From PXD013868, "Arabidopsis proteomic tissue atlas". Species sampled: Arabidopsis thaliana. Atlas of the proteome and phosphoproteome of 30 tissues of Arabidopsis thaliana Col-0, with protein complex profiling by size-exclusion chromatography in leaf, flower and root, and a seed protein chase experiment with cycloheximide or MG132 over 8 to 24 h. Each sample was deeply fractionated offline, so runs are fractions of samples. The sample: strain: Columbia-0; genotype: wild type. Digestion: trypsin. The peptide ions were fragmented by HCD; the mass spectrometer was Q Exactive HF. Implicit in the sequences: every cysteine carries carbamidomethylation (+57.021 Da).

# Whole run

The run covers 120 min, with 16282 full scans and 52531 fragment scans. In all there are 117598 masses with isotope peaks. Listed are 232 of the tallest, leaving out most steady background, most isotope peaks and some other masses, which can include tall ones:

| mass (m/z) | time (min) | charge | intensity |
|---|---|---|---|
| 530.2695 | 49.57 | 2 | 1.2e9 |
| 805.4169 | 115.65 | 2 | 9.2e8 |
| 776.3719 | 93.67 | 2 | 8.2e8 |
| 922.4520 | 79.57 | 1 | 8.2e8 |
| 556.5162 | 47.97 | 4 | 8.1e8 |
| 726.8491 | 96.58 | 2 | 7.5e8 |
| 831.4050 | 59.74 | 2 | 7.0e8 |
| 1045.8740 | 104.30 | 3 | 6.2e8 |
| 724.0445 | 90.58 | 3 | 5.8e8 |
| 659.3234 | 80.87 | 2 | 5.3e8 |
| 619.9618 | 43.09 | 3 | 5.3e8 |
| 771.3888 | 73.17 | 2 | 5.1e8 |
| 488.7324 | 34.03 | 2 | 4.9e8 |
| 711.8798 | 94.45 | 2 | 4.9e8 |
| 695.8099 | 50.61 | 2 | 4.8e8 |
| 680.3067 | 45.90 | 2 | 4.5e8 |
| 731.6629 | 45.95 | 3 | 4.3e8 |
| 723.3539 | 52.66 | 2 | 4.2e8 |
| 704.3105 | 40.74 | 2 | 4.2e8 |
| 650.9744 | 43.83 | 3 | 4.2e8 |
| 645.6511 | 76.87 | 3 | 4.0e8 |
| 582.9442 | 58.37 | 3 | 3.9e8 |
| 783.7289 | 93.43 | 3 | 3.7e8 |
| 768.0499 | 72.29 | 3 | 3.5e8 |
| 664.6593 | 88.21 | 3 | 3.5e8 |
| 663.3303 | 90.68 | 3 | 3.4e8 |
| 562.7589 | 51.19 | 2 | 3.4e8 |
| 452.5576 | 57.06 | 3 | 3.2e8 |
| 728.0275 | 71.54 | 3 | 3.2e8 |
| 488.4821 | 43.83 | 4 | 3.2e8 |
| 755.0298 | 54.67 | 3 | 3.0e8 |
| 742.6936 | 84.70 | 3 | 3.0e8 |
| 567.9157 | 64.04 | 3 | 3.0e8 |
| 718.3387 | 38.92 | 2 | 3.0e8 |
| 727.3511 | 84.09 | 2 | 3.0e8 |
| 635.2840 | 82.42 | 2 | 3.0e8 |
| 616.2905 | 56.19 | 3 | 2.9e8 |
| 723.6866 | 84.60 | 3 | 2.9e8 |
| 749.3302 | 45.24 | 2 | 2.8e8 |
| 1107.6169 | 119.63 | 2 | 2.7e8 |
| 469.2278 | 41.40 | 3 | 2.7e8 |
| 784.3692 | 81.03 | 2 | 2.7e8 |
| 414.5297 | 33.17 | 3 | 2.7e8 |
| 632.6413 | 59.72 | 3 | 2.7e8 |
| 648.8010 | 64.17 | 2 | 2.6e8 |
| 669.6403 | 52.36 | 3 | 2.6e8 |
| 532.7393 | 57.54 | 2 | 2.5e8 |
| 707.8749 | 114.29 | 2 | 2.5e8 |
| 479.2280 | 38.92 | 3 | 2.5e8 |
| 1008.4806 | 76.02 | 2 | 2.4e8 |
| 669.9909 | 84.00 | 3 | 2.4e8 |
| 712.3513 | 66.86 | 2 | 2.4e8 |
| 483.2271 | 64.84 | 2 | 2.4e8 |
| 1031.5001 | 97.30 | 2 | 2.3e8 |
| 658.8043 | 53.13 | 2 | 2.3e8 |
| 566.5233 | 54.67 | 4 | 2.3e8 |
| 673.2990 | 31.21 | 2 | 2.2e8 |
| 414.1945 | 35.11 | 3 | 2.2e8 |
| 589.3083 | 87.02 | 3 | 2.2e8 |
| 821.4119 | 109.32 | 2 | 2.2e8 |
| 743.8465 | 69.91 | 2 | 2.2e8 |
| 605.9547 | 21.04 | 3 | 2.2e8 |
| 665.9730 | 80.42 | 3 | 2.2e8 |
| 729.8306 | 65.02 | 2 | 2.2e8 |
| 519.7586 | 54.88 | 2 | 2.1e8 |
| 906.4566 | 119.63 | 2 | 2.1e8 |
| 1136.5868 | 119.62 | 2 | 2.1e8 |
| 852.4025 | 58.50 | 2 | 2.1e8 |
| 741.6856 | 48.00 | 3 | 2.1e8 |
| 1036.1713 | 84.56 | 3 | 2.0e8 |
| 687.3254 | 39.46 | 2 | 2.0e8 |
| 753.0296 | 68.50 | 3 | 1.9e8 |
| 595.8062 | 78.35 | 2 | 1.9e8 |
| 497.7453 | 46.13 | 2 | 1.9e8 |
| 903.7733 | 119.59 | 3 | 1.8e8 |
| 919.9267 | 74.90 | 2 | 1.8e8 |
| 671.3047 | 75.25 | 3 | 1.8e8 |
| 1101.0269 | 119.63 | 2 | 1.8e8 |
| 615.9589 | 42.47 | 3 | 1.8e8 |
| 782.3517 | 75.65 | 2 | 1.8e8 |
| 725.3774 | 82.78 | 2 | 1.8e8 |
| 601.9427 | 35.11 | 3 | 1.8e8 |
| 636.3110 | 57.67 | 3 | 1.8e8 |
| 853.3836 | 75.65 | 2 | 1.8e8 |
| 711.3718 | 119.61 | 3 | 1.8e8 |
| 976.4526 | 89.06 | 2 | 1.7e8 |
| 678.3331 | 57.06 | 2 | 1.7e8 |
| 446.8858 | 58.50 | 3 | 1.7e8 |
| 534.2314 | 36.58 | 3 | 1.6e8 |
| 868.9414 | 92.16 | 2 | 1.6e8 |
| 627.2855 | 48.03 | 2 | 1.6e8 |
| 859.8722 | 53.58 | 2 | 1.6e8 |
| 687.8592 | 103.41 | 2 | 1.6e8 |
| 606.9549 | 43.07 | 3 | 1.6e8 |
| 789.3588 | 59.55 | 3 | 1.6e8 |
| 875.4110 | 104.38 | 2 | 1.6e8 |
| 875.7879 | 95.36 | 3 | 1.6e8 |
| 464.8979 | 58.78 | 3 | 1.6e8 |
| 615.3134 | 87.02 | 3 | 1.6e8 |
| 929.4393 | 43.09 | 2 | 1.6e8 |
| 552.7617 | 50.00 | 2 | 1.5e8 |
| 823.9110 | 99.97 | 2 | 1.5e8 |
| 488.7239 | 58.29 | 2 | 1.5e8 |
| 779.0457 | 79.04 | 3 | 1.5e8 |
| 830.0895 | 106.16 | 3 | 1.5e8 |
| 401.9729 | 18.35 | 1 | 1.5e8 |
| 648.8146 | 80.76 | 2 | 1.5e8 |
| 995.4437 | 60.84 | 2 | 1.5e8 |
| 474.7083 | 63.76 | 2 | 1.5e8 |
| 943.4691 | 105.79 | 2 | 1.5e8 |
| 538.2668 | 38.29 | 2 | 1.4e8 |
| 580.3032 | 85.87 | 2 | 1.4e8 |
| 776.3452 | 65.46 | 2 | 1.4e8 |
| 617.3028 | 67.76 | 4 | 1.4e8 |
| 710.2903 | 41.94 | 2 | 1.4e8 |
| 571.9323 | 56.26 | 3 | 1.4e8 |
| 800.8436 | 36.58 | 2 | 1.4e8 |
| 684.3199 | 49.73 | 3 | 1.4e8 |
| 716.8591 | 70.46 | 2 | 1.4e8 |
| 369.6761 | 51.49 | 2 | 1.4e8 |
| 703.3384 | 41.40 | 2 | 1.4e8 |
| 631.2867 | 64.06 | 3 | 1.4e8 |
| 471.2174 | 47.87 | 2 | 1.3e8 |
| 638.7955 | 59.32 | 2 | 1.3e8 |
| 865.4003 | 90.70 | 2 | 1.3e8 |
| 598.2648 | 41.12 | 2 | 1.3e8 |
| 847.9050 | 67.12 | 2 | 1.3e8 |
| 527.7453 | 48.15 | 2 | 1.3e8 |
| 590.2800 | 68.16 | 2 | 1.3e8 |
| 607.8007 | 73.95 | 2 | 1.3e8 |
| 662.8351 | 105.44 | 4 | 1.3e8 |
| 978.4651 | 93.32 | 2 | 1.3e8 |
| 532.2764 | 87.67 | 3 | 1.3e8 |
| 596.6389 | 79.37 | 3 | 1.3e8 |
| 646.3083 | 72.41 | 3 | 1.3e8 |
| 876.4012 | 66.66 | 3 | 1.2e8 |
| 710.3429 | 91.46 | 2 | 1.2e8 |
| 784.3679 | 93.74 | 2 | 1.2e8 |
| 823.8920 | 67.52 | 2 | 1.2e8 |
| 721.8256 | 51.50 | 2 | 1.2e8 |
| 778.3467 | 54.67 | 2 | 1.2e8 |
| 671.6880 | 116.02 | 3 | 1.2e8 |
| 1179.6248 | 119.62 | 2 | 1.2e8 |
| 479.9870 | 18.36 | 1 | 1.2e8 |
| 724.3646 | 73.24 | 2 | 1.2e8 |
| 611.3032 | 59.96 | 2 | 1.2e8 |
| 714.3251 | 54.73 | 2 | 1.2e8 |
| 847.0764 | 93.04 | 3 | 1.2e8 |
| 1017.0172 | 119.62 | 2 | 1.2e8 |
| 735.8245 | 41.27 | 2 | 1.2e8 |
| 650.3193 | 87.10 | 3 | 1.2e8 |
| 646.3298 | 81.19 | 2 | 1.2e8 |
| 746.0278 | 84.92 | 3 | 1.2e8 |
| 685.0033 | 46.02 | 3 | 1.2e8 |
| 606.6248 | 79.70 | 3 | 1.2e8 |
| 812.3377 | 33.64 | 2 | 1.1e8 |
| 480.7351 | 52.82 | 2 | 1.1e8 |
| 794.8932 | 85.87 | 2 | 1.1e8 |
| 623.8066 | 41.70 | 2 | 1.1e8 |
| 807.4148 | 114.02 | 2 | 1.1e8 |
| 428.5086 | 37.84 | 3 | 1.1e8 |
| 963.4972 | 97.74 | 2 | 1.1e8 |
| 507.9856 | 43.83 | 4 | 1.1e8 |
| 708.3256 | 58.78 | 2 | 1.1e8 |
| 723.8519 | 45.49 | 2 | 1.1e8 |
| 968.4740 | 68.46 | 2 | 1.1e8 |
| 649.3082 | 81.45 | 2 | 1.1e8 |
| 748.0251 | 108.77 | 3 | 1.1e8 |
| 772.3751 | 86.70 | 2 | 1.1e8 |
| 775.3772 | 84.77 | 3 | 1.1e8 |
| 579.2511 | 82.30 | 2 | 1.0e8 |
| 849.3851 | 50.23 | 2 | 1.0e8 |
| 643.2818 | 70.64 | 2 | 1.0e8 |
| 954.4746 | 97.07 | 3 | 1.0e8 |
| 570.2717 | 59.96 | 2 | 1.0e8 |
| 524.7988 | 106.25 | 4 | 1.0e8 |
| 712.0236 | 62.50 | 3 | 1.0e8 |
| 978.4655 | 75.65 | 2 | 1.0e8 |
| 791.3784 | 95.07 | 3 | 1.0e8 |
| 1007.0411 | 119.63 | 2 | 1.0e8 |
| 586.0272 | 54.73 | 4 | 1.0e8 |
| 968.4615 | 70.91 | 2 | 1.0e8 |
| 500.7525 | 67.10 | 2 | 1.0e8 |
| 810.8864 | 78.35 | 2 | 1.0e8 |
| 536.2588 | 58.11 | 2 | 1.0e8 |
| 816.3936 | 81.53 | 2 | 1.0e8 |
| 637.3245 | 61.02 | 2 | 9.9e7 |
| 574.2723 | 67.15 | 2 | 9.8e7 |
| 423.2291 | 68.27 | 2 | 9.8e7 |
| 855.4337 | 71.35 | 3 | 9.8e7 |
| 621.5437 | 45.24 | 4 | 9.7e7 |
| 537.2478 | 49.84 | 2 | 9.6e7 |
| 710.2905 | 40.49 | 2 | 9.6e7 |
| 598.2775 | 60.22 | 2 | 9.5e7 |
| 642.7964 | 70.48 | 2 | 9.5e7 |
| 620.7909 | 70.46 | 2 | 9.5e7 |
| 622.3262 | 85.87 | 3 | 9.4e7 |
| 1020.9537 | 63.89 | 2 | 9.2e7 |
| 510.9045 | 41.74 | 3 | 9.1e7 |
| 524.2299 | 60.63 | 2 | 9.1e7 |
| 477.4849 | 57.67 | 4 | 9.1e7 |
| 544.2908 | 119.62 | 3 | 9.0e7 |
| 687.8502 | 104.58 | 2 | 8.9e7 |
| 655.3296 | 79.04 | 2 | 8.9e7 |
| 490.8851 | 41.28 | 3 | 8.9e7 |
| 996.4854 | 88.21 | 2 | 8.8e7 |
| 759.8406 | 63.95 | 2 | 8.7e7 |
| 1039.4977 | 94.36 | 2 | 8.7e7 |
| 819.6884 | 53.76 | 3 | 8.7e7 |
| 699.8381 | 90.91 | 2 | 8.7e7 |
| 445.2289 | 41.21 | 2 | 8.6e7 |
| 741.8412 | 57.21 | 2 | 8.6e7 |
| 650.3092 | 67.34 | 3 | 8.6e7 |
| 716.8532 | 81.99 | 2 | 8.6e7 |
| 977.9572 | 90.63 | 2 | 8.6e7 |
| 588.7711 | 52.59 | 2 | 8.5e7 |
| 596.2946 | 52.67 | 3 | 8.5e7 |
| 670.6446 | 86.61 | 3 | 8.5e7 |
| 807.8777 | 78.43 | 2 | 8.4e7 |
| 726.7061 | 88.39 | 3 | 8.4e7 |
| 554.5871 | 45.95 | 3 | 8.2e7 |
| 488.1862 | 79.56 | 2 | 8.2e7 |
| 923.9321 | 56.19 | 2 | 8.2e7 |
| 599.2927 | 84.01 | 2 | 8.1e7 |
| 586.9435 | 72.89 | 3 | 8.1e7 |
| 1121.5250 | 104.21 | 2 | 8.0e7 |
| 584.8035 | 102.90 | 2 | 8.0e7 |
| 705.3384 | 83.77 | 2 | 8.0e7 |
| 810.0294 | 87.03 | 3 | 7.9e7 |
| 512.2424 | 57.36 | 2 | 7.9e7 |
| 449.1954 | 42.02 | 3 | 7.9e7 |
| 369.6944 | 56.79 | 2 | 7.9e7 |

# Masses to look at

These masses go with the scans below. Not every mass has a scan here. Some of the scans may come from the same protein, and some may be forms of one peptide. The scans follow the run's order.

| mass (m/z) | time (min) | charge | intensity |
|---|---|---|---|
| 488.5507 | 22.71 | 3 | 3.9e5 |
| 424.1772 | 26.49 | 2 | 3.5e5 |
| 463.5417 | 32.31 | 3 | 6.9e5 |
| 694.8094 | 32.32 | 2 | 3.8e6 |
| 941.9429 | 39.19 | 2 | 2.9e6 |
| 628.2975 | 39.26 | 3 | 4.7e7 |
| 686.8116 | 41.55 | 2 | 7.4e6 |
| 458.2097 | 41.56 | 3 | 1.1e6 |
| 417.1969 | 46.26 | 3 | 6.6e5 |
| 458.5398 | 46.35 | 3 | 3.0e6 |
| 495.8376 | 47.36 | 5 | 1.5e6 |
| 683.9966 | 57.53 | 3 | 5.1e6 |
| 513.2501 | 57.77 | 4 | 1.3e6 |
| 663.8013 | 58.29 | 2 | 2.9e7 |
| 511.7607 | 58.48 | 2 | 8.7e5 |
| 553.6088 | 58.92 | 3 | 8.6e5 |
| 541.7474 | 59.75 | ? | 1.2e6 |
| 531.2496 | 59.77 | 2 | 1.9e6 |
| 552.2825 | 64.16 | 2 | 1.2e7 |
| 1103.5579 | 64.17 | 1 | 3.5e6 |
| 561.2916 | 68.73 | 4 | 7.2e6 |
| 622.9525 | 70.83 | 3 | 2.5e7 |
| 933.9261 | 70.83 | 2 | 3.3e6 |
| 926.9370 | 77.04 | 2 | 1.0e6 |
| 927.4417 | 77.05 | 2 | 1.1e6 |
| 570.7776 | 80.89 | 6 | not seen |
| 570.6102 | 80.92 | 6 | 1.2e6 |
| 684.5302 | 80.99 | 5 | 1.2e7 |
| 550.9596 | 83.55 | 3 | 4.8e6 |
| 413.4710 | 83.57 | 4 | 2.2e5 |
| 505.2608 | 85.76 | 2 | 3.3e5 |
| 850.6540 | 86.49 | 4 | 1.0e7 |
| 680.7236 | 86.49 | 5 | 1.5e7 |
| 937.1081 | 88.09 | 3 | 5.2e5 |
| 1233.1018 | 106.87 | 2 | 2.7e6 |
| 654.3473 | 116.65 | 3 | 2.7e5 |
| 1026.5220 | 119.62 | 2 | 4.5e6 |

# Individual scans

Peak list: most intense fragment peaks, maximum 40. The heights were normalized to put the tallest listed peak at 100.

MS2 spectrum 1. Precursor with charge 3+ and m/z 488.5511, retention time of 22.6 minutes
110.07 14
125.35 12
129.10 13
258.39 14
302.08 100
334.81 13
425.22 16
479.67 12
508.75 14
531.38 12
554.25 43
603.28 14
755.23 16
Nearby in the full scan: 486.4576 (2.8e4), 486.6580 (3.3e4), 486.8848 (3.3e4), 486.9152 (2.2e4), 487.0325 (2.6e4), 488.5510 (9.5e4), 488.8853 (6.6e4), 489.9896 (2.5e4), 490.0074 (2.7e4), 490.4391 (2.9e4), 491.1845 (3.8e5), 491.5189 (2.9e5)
Top hit: EEHGDDKVESYR
Match confidence: 90%
Annotated peaks: [(425.22, "y3"), (554.25, "y4"), (603.28, "y10++"), (110.07, "imm H")]

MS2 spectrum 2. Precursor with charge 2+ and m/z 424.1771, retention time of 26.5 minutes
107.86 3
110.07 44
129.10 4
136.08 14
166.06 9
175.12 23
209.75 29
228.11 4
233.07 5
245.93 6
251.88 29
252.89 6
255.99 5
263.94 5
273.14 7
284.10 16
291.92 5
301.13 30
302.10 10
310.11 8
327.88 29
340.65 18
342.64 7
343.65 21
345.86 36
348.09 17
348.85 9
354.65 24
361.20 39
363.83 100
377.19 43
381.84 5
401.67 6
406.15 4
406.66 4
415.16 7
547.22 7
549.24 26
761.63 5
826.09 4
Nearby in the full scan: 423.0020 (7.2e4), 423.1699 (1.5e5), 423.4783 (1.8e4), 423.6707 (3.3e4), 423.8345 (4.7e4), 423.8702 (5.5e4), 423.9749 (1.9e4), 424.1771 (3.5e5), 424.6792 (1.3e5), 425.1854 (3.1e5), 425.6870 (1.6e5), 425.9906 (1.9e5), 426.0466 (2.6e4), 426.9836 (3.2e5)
Top hit: unidentified

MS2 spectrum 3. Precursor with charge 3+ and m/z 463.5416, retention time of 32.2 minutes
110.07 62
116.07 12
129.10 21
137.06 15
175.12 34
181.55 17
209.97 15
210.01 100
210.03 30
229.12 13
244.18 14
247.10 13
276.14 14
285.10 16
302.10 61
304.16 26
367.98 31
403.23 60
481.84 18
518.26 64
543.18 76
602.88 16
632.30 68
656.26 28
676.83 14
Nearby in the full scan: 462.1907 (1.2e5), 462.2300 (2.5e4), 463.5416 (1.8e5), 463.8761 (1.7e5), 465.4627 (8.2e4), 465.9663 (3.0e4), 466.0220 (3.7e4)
Top hit: HM[Oxidation]EELTNDVER
Match confidence: 99%
Annotated peaks: [(175.12, "y1"), (304.16, "y2"), (403.23, "y3"), (518.26, "y4"), (632.30, "y5"), (285.10, "b2"), (543.18, "b4"), (656.26, "b5"), (110.07, "imm H")]

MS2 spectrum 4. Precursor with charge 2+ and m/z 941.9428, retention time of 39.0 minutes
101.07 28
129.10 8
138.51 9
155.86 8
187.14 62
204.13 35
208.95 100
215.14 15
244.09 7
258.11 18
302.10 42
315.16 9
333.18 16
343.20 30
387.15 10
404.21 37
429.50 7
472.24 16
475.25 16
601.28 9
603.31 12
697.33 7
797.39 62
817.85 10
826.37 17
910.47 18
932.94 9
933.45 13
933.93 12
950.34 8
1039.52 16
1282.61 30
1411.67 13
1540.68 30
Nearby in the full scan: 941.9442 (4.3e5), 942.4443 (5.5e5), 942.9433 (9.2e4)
Top hit: TLQEENEEIGHQAAEGK
Match confidence: 99%
Annotated peaks: [(204.13, "y2"), (333.18, "y3"), (404.21, "y4"), (475.25, "y5"), (603.31, "y6"), (797.39, "y8"), (910.47, "y9"), (1039.52, "y10"), (1282.61, "y12"), (1411.67, "y13"), (1540.68, "y14"), (215.14, "b2"), (343.20, "b3"), (472.24, "b4"), (601.28, "b5"), (129.10, "y1-H2O"), (315.16, "y3-H2O"), (697.33, "y13-H2O++"), (826.37, "b7-H2O"), (187.14, "a2"), (932.94, "precursor-H2O++"), (258.11, "internal-QE"), (387.15, "internal-QEE"), (101.07, "imm Q")]

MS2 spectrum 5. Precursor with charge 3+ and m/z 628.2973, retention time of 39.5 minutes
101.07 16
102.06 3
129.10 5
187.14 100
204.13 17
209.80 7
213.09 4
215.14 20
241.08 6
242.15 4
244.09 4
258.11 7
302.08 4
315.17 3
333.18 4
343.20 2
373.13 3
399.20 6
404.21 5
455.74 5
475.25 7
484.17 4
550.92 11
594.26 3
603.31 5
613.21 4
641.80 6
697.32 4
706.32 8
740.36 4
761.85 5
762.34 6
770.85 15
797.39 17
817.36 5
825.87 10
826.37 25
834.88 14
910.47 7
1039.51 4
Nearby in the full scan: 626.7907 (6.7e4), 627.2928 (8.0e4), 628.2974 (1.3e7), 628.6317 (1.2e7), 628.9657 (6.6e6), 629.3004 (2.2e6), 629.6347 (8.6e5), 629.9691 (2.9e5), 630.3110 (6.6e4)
Same neutral mass as scan 4, at another charge and at about the same time. Shared peaks include that scan's y2, y3, y4, y5, y6, y8, y9 and y10.
Top hit: TLQEENEEIGHQAAEGK
Match confidence: 99%
Annotated peaks: [(204.13, "y2"), (333.18, "y3"), (404.21, "y4"), (475.25, "y5"), (603.31, "y6"), (740.36, "y7"), (797.39, "y8"), (399.20, "y8++"), (910.47, "y9"), (455.74, "y9++"), (1039.51, "y10"), (641.80, "y12++"), (706.32, "y13++"), (770.85, "y14++"), (834.88, "y15++"), (215.14, "b2"), (343.20, "b3"), (129.10, "y1-H2O"), (315.17, "y3-H2O"), (761.85, "y14-H2O++"), (762.34, "y14-NH3++"), (825.87, "y15-H2O++"), (697.32, "b6-H2O"), (187.14, "a2"), (242.15, "internal-LQ"), (244.09, "internal-EN"), (258.11, "internal-QE"), (373.13, "internal-EEN"), (101.07, "imm Q"), (102.06, "imm E")]

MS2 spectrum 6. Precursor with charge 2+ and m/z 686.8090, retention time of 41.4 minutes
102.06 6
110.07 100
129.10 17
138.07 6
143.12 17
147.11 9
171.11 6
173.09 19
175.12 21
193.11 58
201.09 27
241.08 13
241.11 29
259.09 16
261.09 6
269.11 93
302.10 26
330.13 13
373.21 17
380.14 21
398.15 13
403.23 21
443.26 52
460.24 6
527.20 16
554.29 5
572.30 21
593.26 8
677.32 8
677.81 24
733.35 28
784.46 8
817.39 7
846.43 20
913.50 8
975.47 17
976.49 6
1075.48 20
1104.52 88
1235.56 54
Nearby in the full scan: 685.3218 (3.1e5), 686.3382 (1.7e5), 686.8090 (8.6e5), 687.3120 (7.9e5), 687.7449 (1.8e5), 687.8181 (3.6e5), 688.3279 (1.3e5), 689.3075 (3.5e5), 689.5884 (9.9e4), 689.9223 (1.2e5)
Relative to scan 3, the neutral mass is about 16.00 Da lighter. Recurring here: scan 3's y1 and y3. Moved by the same mass: that scan's b2 to 269.11, b4 to 527.20.
Top hit: HMEELTNDVER
Match confidence: 99%
Annotated peaks: [(175.12, "y1"), (403.23, "y3"), (733.35, "y6"), (846.43, "y7"), (975.47, "y8"), (1104.52, "y9"), (1235.56, "y10"), (269.11, "b2"), (398.15, "b3"), (527.20, "b4"), (380.14, "b3-H2O"), (241.11, "a2"), (677.81, "precursor-H2O++"), (241.08, "internal-EE-H2O"), (259.09, "internal-EE"), (261.09, "internal-ME"), (102.06, "imm E"), (110.07, "imm H")]
Further peaks fit a co-eluting peptide: AVQEEDELSPEK, 2+, precursor 687.32. Ions: y1 147.11, b2 171.11, y3 373.21, y4 460.24, y7 817.39, y9 1075.48

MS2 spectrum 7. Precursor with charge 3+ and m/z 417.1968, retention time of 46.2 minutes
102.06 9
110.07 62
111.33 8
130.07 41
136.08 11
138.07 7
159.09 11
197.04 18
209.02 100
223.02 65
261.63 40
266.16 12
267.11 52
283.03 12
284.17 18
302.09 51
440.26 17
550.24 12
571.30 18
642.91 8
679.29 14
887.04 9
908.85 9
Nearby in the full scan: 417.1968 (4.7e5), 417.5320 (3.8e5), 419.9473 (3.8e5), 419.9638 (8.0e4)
Top hit: HEPWEMGVHK
Match confidence: 99%
Annotated peaks: [(284.17, "y2"), (440.26, "y4"), (571.30, "y5"), (267.11, "b2"), (550.24, "b4"), (679.29, "b5"), (266.16, "y2-H2O"), (102.06, "imm E"), (110.07, "imm H"), (159.09, "imm W")]

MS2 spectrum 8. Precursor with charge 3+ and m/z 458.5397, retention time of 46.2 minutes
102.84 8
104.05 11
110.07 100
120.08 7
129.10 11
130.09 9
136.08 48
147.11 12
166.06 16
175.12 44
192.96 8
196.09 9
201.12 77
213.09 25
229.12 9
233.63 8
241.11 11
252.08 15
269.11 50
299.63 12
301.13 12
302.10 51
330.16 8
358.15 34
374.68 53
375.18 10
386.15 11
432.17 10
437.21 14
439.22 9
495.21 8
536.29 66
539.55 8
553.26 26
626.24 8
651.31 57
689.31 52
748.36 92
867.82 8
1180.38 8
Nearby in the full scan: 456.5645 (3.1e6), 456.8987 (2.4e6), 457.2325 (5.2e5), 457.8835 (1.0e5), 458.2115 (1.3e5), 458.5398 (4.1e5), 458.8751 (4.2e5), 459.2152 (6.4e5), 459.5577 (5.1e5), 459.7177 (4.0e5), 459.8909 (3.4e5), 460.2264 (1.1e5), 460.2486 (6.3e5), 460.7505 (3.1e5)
Top hit: MHYGHPDVFDR
Match confidence: 99%
Annotated peaks: [(175.12, "y1"), (437.21, "y3"), (536.29, "y4"), (651.31, "y5"), (748.36, "y6"), (374.68, "y6++"), (553.26, "y9++"), (269.11, "b2"), (432.17, "b3"), (626.24, "b5"), (241.11, "a2"), (213.09, "internal-PD"), (301.13, "internal-HY"), (358.15, "internal-HYG"), (495.21, "internal-HYGH"), (104.05, "imm M"), (110.07, "imm H"), (120.08, "imm F"), (136.08, "imm Y")]

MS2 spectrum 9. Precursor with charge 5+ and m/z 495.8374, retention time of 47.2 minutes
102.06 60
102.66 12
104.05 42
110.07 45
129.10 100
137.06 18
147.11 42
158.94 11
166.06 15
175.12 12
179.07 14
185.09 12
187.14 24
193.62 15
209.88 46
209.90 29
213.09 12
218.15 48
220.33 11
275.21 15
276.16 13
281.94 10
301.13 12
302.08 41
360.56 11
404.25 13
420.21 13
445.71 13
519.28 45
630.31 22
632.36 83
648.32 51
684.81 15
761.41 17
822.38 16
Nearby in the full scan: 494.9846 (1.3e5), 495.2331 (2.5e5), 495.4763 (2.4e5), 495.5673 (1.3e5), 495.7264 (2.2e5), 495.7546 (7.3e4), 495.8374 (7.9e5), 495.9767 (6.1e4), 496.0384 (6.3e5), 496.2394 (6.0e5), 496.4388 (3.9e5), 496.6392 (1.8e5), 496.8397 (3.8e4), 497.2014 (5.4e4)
Top hit: VHYHEFNKEEQMAALEDEKK
Match confidence: 90%
Annotated peaks: [(147.11, "y1"), (275.21, "y2"), (404.25, "y3"), (519.28, "y4"), (648.32, "y5"), (761.41, "y6"), (822.38, "b13++"), (129.10, "y1-H2O"), (193.62, "y3-H2O++"), (630.31, "y5-H2O"), (102.06, "imm E"), (104.05, "imm M"), (110.07, "imm H")]

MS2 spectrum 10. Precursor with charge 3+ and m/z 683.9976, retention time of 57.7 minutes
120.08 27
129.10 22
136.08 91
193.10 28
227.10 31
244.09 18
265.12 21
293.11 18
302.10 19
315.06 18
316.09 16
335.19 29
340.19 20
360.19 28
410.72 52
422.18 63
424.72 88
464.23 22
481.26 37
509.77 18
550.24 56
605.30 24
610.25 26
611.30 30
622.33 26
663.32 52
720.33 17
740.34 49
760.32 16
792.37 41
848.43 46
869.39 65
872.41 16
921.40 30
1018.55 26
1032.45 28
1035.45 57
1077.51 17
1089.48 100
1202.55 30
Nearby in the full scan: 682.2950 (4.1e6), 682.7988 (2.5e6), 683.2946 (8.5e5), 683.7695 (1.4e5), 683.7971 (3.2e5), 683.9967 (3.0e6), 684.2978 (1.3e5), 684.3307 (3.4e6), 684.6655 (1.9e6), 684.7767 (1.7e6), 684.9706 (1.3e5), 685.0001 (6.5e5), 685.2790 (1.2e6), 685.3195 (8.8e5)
Top hit: KIHENPELGYEEFETSK
Match confidence: 99%
Annotated peaks: [(335.19, "y3"), (464.23, "y4"), (611.30, "y5"), (740.34, "y6"), (869.39, "y7"), (1032.45, "y8"), (1089.48, "y9"), (1202.55, "y10"), (622.33, "b5"), (360.19, "b6++"), (848.43, "b7"), (424.72, "b7++"), (481.26, "b8++"), (509.77, "b9++"), (129.10, "y1-H2O"), (605.30, "b5-NH3"), (227.10, "internal-PE"), (244.09, "internal-EN"), (265.12, "internal-YE-CO"), (293.11, "internal-YE"), (340.19, "internal-PEL"), (120.08, "imm F"), (136.08, "imm Y")]

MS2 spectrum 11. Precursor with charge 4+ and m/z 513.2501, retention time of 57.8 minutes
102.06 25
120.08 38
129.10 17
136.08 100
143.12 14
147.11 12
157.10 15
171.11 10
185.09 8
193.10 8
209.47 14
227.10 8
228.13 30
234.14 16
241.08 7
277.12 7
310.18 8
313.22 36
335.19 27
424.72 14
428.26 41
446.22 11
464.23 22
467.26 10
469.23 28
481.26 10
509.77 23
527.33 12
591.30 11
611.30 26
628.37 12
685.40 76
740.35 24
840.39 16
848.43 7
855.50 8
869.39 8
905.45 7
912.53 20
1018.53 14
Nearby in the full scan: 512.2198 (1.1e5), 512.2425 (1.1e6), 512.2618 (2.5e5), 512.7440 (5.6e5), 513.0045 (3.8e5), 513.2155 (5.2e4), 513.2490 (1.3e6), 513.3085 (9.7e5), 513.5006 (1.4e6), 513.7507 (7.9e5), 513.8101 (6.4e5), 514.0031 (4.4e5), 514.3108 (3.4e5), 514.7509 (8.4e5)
The same neutral mass as scan 10, at another charge and at about the same time. Recurring here: scan 10's b7++, b8++, b9++, y3, y4, y5, y6 and y7.
Top hit: KIHENPELGYEEFETSK
Match confidence: 99%
Annotated peaks: [(147.11, "y1"), (234.14, "y2"), (335.19, "y3"), (464.23, "y4"), (611.30, "y5"), (740.35, "y6"), (869.39, "y7"), (848.43, "b7"), (424.72, "b7++"), (481.26, "b8++"), (1018.53, "b9"), (509.77, "b9++"), (591.30, "b10++"), (129.10, "y1-H2O"), (446.22, "y4-H2O"), (143.12, "internal-LG-CO"), (171.11, "internal-LG"), (227.10, "internal-PE"), (277.12, "internal-EF"), (102.06, "imm E"), (120.08, "imm F"), (136.08, "imm Y")]

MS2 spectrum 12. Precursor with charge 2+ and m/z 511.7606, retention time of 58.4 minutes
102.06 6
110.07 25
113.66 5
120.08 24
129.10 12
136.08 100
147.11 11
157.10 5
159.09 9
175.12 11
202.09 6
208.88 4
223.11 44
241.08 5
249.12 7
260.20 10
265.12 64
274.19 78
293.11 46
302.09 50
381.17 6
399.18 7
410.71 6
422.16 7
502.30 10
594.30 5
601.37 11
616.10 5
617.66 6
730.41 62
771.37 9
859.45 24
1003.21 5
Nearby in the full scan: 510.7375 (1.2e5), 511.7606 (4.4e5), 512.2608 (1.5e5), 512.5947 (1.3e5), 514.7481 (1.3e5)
Top hit: YEEVLDVR
Match confidence: 99%
Annotated peaks: [(175.12, "y1"), (274.19, "y2"), (502.30, "y4"), (601.37, "y5"), (730.41, "y6"), (859.45, "y7"), (293.11, "b2"), (422.16, "b3"), (265.12, "a2"), (102.06, "imm E"), (136.08, "imm Y")]

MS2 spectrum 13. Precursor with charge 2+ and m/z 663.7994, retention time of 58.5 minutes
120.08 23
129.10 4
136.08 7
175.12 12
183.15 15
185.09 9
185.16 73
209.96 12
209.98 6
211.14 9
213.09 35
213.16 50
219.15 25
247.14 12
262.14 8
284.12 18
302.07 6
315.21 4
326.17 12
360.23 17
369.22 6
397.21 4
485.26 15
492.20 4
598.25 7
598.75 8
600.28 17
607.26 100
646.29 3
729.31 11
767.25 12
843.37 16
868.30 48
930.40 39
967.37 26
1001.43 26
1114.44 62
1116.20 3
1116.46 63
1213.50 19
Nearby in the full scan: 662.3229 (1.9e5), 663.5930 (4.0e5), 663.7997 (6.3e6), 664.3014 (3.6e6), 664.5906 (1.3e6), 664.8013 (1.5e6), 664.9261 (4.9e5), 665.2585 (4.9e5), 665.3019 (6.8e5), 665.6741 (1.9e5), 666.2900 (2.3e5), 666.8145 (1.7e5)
Top hit: LPDASNEDFYR
Match confidence: 99%
Annotated peaks: [(175.12, "y1"), (485.26, "y3"), (600.28, "y4"), (843.37, "y6"), (930.40, "y7"), (1001.43, "y8"), (1116.46, "y9"), (1213.50, "y10"), (607.26, "y10++"), (211.14, "b2"), (326.17, "b3"), (397.21, "b4"), (598.25, "y10-H2O++"), (598.75, "y10-NH3++"), (183.15, "a2"), (185.09, "internal-PD-CO"), (213.09, "internal-PD"), (284.12, "internal-PDA"), (120.08, "imm F"), (136.08, "imm Y")]

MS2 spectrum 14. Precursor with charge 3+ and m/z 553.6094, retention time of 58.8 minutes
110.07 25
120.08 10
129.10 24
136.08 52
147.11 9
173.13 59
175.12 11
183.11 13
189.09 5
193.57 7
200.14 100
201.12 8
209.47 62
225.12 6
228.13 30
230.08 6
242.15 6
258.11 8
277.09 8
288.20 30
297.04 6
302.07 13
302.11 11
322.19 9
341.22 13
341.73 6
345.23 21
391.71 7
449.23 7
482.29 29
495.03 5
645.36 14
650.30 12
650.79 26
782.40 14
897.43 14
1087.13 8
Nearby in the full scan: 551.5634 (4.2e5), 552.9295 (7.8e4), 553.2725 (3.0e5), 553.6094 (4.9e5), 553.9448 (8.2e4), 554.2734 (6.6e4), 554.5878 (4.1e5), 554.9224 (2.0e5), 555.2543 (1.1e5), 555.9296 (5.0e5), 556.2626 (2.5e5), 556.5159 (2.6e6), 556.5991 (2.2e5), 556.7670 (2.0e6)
Top hit: NLLQEYN[Deamidated]HYHGIR selected as M+1
Match confidence: 90%
Annotated peaks: [(175.12, "y1"), (288.20, "y2"), (345.23, "y3"), (482.29, "y4"), (645.36, "y5"), (782.40, "y6"), (391.71, "y6++"), (897.43, "y7"), (449.23, "y7++"), (228.13, "b2"), (341.22, "b3"), (650.30, "y10-H2O++"), (650.79, "y10-NH3++"), (200.14, "a2"), (242.15, "internal-LQ"), (258.11, "internal-QE"), (110.07, "imm H"), (136.08, "imm Y")]

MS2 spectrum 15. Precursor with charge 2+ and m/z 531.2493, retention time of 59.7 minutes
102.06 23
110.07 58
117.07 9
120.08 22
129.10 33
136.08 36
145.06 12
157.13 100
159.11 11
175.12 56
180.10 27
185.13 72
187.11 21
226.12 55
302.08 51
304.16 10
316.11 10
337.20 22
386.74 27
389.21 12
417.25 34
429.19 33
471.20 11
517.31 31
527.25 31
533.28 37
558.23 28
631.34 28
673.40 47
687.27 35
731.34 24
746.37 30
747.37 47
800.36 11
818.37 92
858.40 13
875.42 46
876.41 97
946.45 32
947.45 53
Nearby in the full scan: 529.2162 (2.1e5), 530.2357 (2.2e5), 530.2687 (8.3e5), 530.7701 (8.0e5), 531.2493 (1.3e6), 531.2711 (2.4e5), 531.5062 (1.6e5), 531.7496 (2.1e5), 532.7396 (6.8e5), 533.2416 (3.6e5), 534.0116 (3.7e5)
Top hit: GSVSGFHEEL
Match confidence: 90%
Annotated peaks: [(527.25, "y4"), (731.34, "y6"), (818.37, "y7"), (145.06, "b2"), (800.36, "y7-H2O"), (226.12, "b3-H2O"), (117.07, "a2"), (471.20, "internal-GFHE"), (102.06, "imm E"), (110.07, "imm H"), (120.08, "imm F")]
Further peaks fit a co-eluting peptide: LAEDVDLER, 2+, precursor 530.27. Ions: y1 175.12, b2 185.13, y2 304.16, y3 417.25, y5 631.34, y6 746.37, y7 875.42, y8 946.45

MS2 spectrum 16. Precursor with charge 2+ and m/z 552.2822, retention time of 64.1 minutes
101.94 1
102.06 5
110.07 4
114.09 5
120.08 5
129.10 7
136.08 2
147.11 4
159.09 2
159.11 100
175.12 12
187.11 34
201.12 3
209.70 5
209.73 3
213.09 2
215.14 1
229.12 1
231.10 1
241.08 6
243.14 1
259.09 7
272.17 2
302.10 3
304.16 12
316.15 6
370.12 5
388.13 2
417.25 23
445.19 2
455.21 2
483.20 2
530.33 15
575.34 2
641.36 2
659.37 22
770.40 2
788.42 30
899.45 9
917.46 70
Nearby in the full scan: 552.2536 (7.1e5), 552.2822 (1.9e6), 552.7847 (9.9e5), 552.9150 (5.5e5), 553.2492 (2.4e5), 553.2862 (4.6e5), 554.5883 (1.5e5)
Top hit: SVEEEILER
Match confidence: 99%
Annotated peaks: [(175.12, "y1"), (304.16, "y2"), (417.25, "y3"), (530.33, "y4"), (659.37, "y5"), (788.42, "y6"), (917.46, "y7"), (187.11, "b2"), (316.15, "b3"), (445.19, "b4"), (641.36, "y5-H2O"), (770.40, "y6-H2O"), (899.45, "y7-H2O"), (159.11, "a2"), (201.12, "internal-VE-CO"), (215.14, "internal-EI-CO"), (229.12, "internal-VE"), (231.10, "internal-EE-CO"), (241.08, "internal-EE-H2O"), (243.14, "internal-EI"), (259.09, "internal-EE"), (370.12, "internal-EEE-H2O"), (388.13, "internal-EEE"), (102.06, "imm E")]

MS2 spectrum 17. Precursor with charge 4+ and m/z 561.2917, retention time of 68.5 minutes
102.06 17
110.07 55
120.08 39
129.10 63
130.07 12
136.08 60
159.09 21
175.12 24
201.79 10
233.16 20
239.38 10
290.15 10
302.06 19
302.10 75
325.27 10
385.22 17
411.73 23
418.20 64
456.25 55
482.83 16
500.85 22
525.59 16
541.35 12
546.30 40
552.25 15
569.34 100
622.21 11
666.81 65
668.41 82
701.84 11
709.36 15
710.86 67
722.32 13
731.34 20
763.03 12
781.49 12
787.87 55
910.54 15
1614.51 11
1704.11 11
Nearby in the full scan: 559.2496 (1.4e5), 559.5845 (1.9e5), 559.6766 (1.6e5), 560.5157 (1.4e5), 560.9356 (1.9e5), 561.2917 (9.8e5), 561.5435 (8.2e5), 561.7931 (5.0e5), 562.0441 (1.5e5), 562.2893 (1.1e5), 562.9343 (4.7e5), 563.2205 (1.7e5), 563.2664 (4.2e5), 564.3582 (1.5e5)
Top hit: RIDAIVLEHEEDLYKQDR
Match confidence: 99%
Annotated peaks: [(175.12, "y1"), (290.15, "y2"), (418.20, "y3"), (546.30, "y4"), (709.36, "y5"), (411.73, "y6++"), (666.81, "y10++"), (787.87, "y12++"), (525.59, "y12+++"), (385.22, "b3"), (456.25, "b4"), (569.34, "b5"), (668.41, "b6"), (781.49, "b7"), (910.54, "b8"), (710.86, "b12++"), (722.32, "y11-H2O++"), (102.06, "imm E"), (110.07, "imm H"), (136.08, "imm Y")]

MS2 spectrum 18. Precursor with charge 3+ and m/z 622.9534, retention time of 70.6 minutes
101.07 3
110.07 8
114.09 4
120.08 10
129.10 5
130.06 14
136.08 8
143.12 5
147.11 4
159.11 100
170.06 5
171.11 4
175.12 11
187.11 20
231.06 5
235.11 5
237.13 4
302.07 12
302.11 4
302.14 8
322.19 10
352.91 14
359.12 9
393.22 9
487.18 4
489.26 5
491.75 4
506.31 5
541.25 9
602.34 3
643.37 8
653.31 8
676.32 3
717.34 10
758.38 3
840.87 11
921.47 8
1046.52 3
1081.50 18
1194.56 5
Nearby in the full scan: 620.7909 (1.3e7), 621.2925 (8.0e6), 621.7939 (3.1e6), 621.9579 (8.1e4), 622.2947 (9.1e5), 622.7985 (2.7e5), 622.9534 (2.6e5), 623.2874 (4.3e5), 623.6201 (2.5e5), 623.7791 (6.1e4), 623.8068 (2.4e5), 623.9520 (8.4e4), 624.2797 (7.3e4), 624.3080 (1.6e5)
Top hit: SVDDQQLCYDHLAFR
Match confidence: 99%
Annotated peaks: [(175.12, "y1"), (322.19, "y2"), (393.22, "y3"), (506.31, "y4"), (643.37, "y5"), (921.47, "y7"), (1081.50, "y8"), (541.25, "y8++"), (1194.56, "y9"), (840.87, "y13++"), (187.11, "b2"), (302.14, "b3"), (653.31, "y10-NH3++"), (717.34, "y11-NH3++"), (159.11, "a2"), (231.06, "internal-DD"), (359.12, "internal-DDQ"), (487.18, "internal-DDQQ"), (101.07, "imm Q"), (110.07, "imm H"), (120.08, "imm F"), (136.08, "imm Y")]

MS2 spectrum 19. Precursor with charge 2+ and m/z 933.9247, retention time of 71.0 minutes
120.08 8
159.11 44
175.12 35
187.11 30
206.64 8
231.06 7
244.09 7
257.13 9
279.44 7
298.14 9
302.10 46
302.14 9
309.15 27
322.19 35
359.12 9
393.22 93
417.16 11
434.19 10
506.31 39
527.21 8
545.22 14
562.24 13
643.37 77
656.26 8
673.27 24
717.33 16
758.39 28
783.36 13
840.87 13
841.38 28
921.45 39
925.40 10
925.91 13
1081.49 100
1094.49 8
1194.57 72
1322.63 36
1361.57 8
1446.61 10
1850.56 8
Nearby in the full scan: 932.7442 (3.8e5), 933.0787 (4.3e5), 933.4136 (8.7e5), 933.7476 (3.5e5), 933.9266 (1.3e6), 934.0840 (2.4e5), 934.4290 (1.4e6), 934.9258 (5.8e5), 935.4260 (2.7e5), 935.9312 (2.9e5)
The same neutral mass as scan 18, at another charge and at about the same time. The peaks in common include that scan's y2, y3, y4, y5, y7, y8, y9 and y13++.
Top hit: SVDDQQLCYDHLAFR
Match confidence: 99%
Annotated peaks: [(175.12, "y1"), (322.19, "y2"), (393.22, "y3"), (506.31, "y4"), (643.37, "y5"), (758.39, "y6"), (921.45, "y7"), (1081.49, "y8"), (1194.57, "y9"), (1322.63, "y10"), (783.36, "y12++"), (840.87, "y13++"), (187.11, "b2"), (302.14, "b3"), (417.16, "b4"), (545.22, "b5"), (673.27, "b6"), (717.33, "y11-NH3++"), (527.21, "b5-H2O"), (656.26, "b6-NH3"), (159.11, "a2"), (925.40, "precursor-NH3++"), (231.06, "internal-DD"), (244.09, "internal-DQ"), (257.13, "internal-QQ"), (359.12, "internal-DDQ"), (120.08, "imm F"), (925.91, "precursor-NH3++ iso1")]

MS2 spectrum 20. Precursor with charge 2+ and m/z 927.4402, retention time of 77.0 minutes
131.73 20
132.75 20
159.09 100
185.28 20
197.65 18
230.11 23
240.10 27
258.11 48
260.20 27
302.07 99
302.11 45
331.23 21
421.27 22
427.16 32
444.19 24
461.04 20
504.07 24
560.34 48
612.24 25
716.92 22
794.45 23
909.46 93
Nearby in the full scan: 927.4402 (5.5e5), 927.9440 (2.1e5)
Top hit: QEWADNSIDAYSAAAIK selected as M+1
Match confidence: 90%
Annotated peaks: [(260.20, "y2"), (331.23, "y3"), (560.34, "y6"), (794.45, "y8"), (909.46, "y9"), (258.11, "b2"), (444.19, "b3"), (240.10, "b2-H2O"), (427.16, "b3-NH3"), (612.24, "b5-H2O"), (230.11, "a2"), (159.09, "imm W")]

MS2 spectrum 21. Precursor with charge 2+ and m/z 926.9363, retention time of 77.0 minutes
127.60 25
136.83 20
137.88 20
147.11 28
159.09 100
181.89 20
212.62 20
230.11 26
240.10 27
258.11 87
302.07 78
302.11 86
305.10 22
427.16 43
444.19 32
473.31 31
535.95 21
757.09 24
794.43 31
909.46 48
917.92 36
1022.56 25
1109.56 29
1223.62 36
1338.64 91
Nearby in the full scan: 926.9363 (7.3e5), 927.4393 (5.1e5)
Top hit: QEWADNSIDAYSAAAIK
Match confidence: 99%
Annotated peaks: [(147.11, "y1"), (473.31, "y5"), (794.43, "y8"), (909.46, "y9"), (1022.56, "y10"), (1223.62, "y12"), (1338.64, "y13"), (258.11, "b2"), (444.19, "b3"), (240.10, "b2-H2O"), (427.16, "b3-NH3"), (230.11, "a2"), (917.92, "precursor-H2O++"), (159.09, "imm W")]

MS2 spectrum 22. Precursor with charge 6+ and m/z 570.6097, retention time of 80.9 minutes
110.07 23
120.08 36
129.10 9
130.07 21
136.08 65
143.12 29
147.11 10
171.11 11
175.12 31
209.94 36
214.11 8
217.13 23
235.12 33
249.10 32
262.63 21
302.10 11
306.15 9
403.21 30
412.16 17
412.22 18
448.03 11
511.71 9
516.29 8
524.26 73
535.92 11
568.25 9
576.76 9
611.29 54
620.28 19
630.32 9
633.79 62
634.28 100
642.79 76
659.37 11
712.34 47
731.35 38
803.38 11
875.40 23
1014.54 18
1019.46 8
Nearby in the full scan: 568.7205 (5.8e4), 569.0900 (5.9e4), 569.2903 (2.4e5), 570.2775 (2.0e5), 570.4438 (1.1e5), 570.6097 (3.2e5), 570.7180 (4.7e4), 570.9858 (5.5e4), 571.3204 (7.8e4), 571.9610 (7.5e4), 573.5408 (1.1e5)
Top hit: QHYYGSHPSINPFGIIPHGPNIDYTSPHDR selected as M+2
Match confidence: 85%
Next best: another sequence or form - 15%
Annotated peaks: [(175.12, "y1"), (214.11, "y3++"), (524.26, "y4"), (262.63, "y4++"), (611.29, "y5"), (306.15, "y5++"), (712.34, "y6"), (875.40, "y7"), (803.38, "y14++"), (535.92, "y14+++"), (630.32, "y17+++"), (642.79, "b11++"), (249.10, "b2-NH3"), (412.16, "b3-NH3"), (576.76, "b10-H2O++"), (633.79, "b11-H2O++"), (634.28, "b11-NH3++"), (143.12, "internal-GI-CO"), (171.11, "internal-GI"), (235.12, "internal-HP"), (412.22, "internal-PSIN"), (110.07, "imm H"), (120.08, "imm F"), (136.08, "imm Y")]

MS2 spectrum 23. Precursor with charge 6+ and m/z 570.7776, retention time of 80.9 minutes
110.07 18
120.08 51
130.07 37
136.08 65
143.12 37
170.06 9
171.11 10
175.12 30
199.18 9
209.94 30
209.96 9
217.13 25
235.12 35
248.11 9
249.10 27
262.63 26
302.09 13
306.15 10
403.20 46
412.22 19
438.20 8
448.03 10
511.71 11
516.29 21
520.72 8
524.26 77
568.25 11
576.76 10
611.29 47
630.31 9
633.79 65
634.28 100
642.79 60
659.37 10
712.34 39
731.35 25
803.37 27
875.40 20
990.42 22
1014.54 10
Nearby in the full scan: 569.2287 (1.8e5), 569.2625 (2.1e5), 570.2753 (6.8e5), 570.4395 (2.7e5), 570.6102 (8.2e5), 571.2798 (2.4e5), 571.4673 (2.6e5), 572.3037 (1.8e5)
Top hit: QHYYGSHPSINPFGIIPHGPNIDYTSPHDR selected as M+3
Match confidence: 90%
Annotated peaks: [(175.12, "y1"), (524.26, "y4"), (262.63, "y4++"), (611.29, "y5"), (306.15, "y5++"), (712.34, "y6"), (875.40, "y7"), (438.20, "y7++"), (990.42, "y8"), (803.37, "y14++"), (630.31, "y17+++"), (642.79, "b11++"), (248.11, "b2-H2O"), (249.10, "b2-NH3"), (520.72, "b9-NH3++"), (576.76, "b10-H2O++"), (633.79, "b11-H2O++"), (634.28, "b11-NH3++"), (143.12, "internal-GI-CO"), (171.11, "internal-GI"), (235.12, "internal-HP"), (412.22, "internal-PSIN"), (110.07, "imm H"), (120.08, "imm F"), (136.08, "imm Y")]

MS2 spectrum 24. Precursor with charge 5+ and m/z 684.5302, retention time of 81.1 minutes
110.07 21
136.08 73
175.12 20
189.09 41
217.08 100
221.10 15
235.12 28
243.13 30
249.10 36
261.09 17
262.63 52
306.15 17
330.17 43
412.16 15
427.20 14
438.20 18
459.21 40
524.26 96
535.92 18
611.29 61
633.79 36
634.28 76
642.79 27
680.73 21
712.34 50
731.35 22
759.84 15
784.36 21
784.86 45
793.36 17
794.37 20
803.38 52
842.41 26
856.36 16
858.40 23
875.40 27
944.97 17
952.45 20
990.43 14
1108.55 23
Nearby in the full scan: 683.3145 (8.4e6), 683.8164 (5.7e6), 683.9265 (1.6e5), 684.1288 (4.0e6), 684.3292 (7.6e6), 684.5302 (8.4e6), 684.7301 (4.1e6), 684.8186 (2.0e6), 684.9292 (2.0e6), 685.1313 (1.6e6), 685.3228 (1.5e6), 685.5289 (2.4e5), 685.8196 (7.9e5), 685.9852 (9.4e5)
Top hit: QHYYGSHPSINPFGIIPHGPNIDYTSPHDR selected as M+2
Match confidence: 90%
Annotated peaks: [(175.12, "y1"), (427.20, "y3"), (524.26, "y4"), (262.63, "y4++"), (611.29, "y5"), (306.15, "y5++"), (712.34, "y6"), (875.40, "y7"), (438.20, "y7++"), (990.43, "y8"), (803.38, "y14++"), (535.92, "y14+++"), (944.97, "y17++"), (642.79, "b11++"), (793.36, "b14++"), (794.37, "y14-H2O++"), (249.10, "b2-NH3"), (412.16, "b3-NH3"), (633.79, "b11-H2O++"), (634.28, "b11-NH3++"), (784.36, "b14-H2O++"), (784.86, "b14-NH3++"), (680.73, "precursor-NH3^5"), (189.09, "internal-TS"), (235.12, "internal-HP"), (110.07, "imm H"), (136.08, "imm Y")]

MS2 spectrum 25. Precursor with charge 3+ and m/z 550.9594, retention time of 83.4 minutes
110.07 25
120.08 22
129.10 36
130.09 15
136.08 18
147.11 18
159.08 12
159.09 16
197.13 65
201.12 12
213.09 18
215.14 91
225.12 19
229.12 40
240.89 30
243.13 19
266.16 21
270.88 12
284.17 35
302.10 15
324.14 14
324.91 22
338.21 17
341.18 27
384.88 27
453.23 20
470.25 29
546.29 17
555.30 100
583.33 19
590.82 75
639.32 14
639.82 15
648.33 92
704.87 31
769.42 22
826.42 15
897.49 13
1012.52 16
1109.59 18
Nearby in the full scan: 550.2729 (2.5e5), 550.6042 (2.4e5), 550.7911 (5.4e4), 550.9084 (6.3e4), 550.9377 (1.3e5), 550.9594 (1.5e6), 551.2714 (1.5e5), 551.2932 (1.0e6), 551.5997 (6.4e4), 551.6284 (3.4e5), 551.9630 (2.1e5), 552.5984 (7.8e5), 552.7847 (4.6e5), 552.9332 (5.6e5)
Top hit: ELIDAPDKWLWHK
Match confidence: 99%
Annotated peaks: [(147.11, "y1"), (284.17, "y2"), (470.25, "y3"), (583.33, "y4"), (769.42, "y5"), (1109.59, "y8"), (555.30, "y8++"), (590.82, "y9++"), (648.33, "y10++"), (704.87, "y11++"), (243.13, "b2"), (129.10, "y1-H2O"), (130.09, "y1-NH3"), (266.16, "y2-H2O"), (546.29, "y8-H2O++"), (225.12, "b2-H2O"), (338.21, "b3-H2O"), (453.23, "b4-H2O"), (215.14, "a2"), (201.12, "internal-ID-CO"), (213.09, "internal-PD"), (229.12, "internal-ID"), (324.14, "internal-WH"), (341.18, "internal-PDK"), (826.42, "internal-PDKWLW"), (110.07, "imm H"), (159.09, "imm W")]

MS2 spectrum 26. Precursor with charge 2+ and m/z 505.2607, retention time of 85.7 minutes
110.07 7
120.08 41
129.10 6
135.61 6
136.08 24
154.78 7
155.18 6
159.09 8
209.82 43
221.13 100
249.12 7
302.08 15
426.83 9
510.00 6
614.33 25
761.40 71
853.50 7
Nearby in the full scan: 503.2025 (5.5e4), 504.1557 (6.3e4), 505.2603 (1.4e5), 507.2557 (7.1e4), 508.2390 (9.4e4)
Top hit: TFFYLYR
Match confidence: 75%
Next best: another sequence or form - 25%
Annotated peaks: [(614.33, "y4"), (761.40, "y5"), (249.12, "b2"), (221.13, "a2"), (120.08, "imm F"), (136.08, "imm Y")]

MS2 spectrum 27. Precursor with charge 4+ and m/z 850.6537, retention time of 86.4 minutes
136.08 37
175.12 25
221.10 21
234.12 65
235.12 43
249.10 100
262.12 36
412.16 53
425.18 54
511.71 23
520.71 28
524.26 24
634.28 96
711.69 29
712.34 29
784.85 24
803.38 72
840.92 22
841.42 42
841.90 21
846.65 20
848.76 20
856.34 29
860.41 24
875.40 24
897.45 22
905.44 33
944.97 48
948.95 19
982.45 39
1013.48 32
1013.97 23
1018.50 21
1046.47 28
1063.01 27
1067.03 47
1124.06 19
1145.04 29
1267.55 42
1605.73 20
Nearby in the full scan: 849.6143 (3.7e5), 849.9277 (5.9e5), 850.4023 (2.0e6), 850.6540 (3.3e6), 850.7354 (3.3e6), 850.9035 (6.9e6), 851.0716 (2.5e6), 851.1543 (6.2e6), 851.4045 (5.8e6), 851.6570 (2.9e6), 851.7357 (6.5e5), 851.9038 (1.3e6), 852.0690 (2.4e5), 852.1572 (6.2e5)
Top hit: [Gln->pyro-Glu]-QHYYGSHPSINPFGIIPHGPNIDYTSPHDR
Match confidence: 90%
Annotated peaks: [(175.12, "y1"), (524.26, "y4"), (712.34, "y6"), (875.40, "y7"), (1605.73, "y14"), (803.38, "y14++"), (944.97, "y17++"), (1018.50, "y18++"), (1067.03, "y19++"), (711.69, "y19+++"), (1124.06, "y20++"), (848.76, "y23+++"), (249.10, "b2"), (412.16, "b3"), (856.34, "b7"), (520.71, "b9++"), (1267.55, "b11"), (634.28, "b11++"), (784.85, "b14++"), (511.71, "b9-H2O++"), (221.10, "a2"), (235.12, "internal-HP"), (136.08, "imm Y")]

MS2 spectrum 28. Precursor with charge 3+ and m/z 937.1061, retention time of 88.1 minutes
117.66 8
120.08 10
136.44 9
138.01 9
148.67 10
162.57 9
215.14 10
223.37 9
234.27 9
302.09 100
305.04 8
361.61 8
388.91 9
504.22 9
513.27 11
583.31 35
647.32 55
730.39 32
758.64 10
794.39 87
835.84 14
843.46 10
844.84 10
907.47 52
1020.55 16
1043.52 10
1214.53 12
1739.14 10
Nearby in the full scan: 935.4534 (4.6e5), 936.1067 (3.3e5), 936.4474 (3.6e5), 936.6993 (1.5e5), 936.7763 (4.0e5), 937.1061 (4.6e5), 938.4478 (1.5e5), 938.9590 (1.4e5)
Top hit: LTICEGHDGTETSN[Deamidated]GDVLIFPDM[Oxidation]IR selected as M+2
Match confidence: 70%
Next best: LTICEGHDGTETSNGDVLIFPDM[Oxidation]IR selected as M+3 - 20%
Annotated peaks, assuming the first: [(647.32, "y5"), (794.39, "y6"), (907.47, "y7"), (1020.55, "y8"), (215.14, "b2"), (844.84, "b16++"), (730.39, "y6-CH4SO"), (835.84, "b16-H2O++"), (120.08, "imm F")]

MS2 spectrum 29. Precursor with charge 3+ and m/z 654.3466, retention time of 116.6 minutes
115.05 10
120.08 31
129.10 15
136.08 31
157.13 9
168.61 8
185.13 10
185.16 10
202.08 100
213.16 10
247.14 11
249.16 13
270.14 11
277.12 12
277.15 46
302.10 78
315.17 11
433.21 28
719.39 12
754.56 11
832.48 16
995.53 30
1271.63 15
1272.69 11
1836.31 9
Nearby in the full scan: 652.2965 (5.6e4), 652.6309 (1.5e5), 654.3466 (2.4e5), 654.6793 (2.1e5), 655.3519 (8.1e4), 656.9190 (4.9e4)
Top hit: SNLYLVFEYLDTDLKK
Match confidence: 90%
Annotated peaks: [(719.39, "y6"), (832.48, "y7"), (995.53, "y8"), (202.08, "b2"), (315.17, "b3"), (129.10, "y1-H2O"), (185.16, "internal-LV-CO"), (213.16, "internal-LV"), (247.14, "internal-VF"), (249.16, "internal-LY-CO"), (277.12, "internal-FE"), (277.15, "internal-LY"), (120.08, "imm F"), (136.08, "imm Y")]

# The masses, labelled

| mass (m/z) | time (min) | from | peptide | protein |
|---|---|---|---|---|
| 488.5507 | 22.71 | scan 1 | EEHGDDKVESYR | DXO1 |
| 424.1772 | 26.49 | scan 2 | unknown | - |
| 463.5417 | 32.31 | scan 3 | HM[Oxidation]EELTNDVER | hypothetical protein (A0A7G2EV12) |
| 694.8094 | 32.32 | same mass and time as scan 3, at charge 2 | HM[Oxidation]EELTNDVER | hypothetical protein (A0A7G2EV12) |
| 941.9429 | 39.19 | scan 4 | TLQEENEEIGHQAAEGK | hypothetical protein (A0A7G2EV12) |
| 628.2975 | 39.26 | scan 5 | TLQEENEEIGHQAAEGK | hypothetical protein (A0A7G2EV12) |
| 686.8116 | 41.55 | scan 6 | HMEELTNDVER | hypothetical protein (A0A7G2EV12) |
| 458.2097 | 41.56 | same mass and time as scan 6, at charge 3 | HMEELTNDVER | hypothetical protein (A0A7G2EV12) |
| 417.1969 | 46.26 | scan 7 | HEPWEMGVHK | DXO1 |
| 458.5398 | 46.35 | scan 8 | MHYGHPDVFDR | CALS12 (or a close relative) |
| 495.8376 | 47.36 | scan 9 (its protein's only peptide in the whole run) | VHYHEFNKEEQMAALEDEKK | CLB (rests on one peptide) |
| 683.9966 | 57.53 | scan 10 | KIHENPELGYEEFETSK | Peptidase M20 dimerisation domain-containing protein (A0A5S9YEV2) |
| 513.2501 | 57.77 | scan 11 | KIHENPELGYEEFETSK | Peptidase M20 dimerisation domain-containing protein (A0A5S9YEV2) |
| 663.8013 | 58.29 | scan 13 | LPDASNEDFYR | CALS12 |
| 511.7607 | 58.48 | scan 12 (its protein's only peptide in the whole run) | YEEVLDVR | PCMP-E31 (rests on one peptide) |
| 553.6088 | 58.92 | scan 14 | NLLQEYN[Deamidated]HYHGIR selected as M+1 | CALS12 |
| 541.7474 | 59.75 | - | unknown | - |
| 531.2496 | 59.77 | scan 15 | GSVSGFHEEL | Peptidase M20 dimerisation domain-containing protein (A0A5S9YEV2) |
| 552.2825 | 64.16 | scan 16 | SVEEEILER | CHR5 |
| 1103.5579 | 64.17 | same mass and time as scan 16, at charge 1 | SVEEEILER | CHR5 |
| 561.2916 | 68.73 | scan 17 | RIDAIVLEHEEDLYKQDR | CHR5 |
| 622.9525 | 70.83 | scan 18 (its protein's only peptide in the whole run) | SVDDQQLCYDHLAFR | At1g07040 (rests on one peptide) |
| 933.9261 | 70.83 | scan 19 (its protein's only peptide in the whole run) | SVDDQQLCYDHLAFR | At1g07040 (rests on one peptide) |
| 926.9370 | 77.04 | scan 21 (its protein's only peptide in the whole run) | QEWADNSIDAYSAAAIK | ATHB-8 (rests on one peptide) |
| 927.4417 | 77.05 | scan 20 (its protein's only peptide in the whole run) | QEWADNSIDAYSAAAIK selected as M+1 | ATHB-8 (rests on one peptide) |
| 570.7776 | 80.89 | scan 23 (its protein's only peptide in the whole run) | QHYYGSHPSINPFGIIPHGPNIDYTSPHDR selected as M+3 | GST C-terminal domain-containing protein (A0A654FR14) (rests on one peptide) |
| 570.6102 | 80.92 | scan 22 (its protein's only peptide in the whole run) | QHYYGSHPSINPFGIIPHGPNIDYTSPHDR selected as M+2 | GST C-terminal domain-containing protein (A0A654FR14) (rests on one peptide) |
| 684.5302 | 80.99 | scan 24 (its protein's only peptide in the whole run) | QHYYGSHPSINPFGIIPHGPNIDYTSPHDR selected as M+2 | GST C-terminal domain-containing protein (A0A654FR14) (rests on one peptide) |
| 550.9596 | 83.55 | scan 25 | ELIDAPDKWLWHK | CALS12 |
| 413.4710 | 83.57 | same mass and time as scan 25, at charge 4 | ELIDAPDKWLWHK | CALS12 |
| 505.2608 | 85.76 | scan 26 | TFFYLYR (uncertain) | CALS12, if the peptide is right |
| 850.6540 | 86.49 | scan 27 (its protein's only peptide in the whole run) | [Gln->pyro-Glu]-QHYYGSHPSINPFGIIPHGPNIDYTSPHDR | GST C-terminal domain-containing protein (A0A654FR14) (rests on one peptide) |
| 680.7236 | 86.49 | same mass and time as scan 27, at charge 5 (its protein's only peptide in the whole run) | [Gln->pyro-Glu]-QHYYGSHPSINPFGIIPHGPNIDYTSPHDR | GST C-terminal domain-containing protein (A0A654FR14) (rests on one peptide) |
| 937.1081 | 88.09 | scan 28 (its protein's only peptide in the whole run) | LTICEGHDGTETSN[Deamidated]GDVLIFPDM[Oxidation]IR selected as M+2 (uncertain) | Sucrase/ferredoxin-like family protein (A0A5S9XW38) (rests on one peptide) |
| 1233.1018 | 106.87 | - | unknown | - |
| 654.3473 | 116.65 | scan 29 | SNLYLVFEYLDTDLKK | hypothetical protein (A0A7G2EV12) (or a close relative) |
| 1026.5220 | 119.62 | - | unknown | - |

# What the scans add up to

- Scans 1 and 7: 2 peptides of NAD-capped RNA hydrolase DXO1 (DXO1, Q8RY73). These scans cover residues 80-91 and 311-320 of its 544 residues.
- Scans 3, 4, 5, 6 and 29: 3 peptides of hypothetical protein (AT9943_LOCUS13587, A0A7G2EV12). These scans cover residues 221-237, 265-275 and 394-409 of its 618 residues. 1 of the peptides could also come from a close relative.
- Scans 8, 13, 14 and 25: 4 peptides of Callose synthase 12 (CALS12, Q9ZT82). These scans cover residues 705-717, 849-859, 1188-1200 and 1246-1256 of its 1780 residues. 1 of the peptides could also come from a close relative. Scan 26 may belong here too.
- Scans 10, 11 and 15: 2 peptides of Peptidase M20 dimerisation domain-containing protein (C24_LOCUS25775, A0A5S9YEV2). These scans cover residues 7-23 and 805-814 of its 814 residues.
- Scans 16 and 17: 2 peptides of Protein CHROMATIN REMODELING 5 (CHR5, F4IV99). These scans cover residues 1068-1076 and 1584-1601 of its 1724 residues.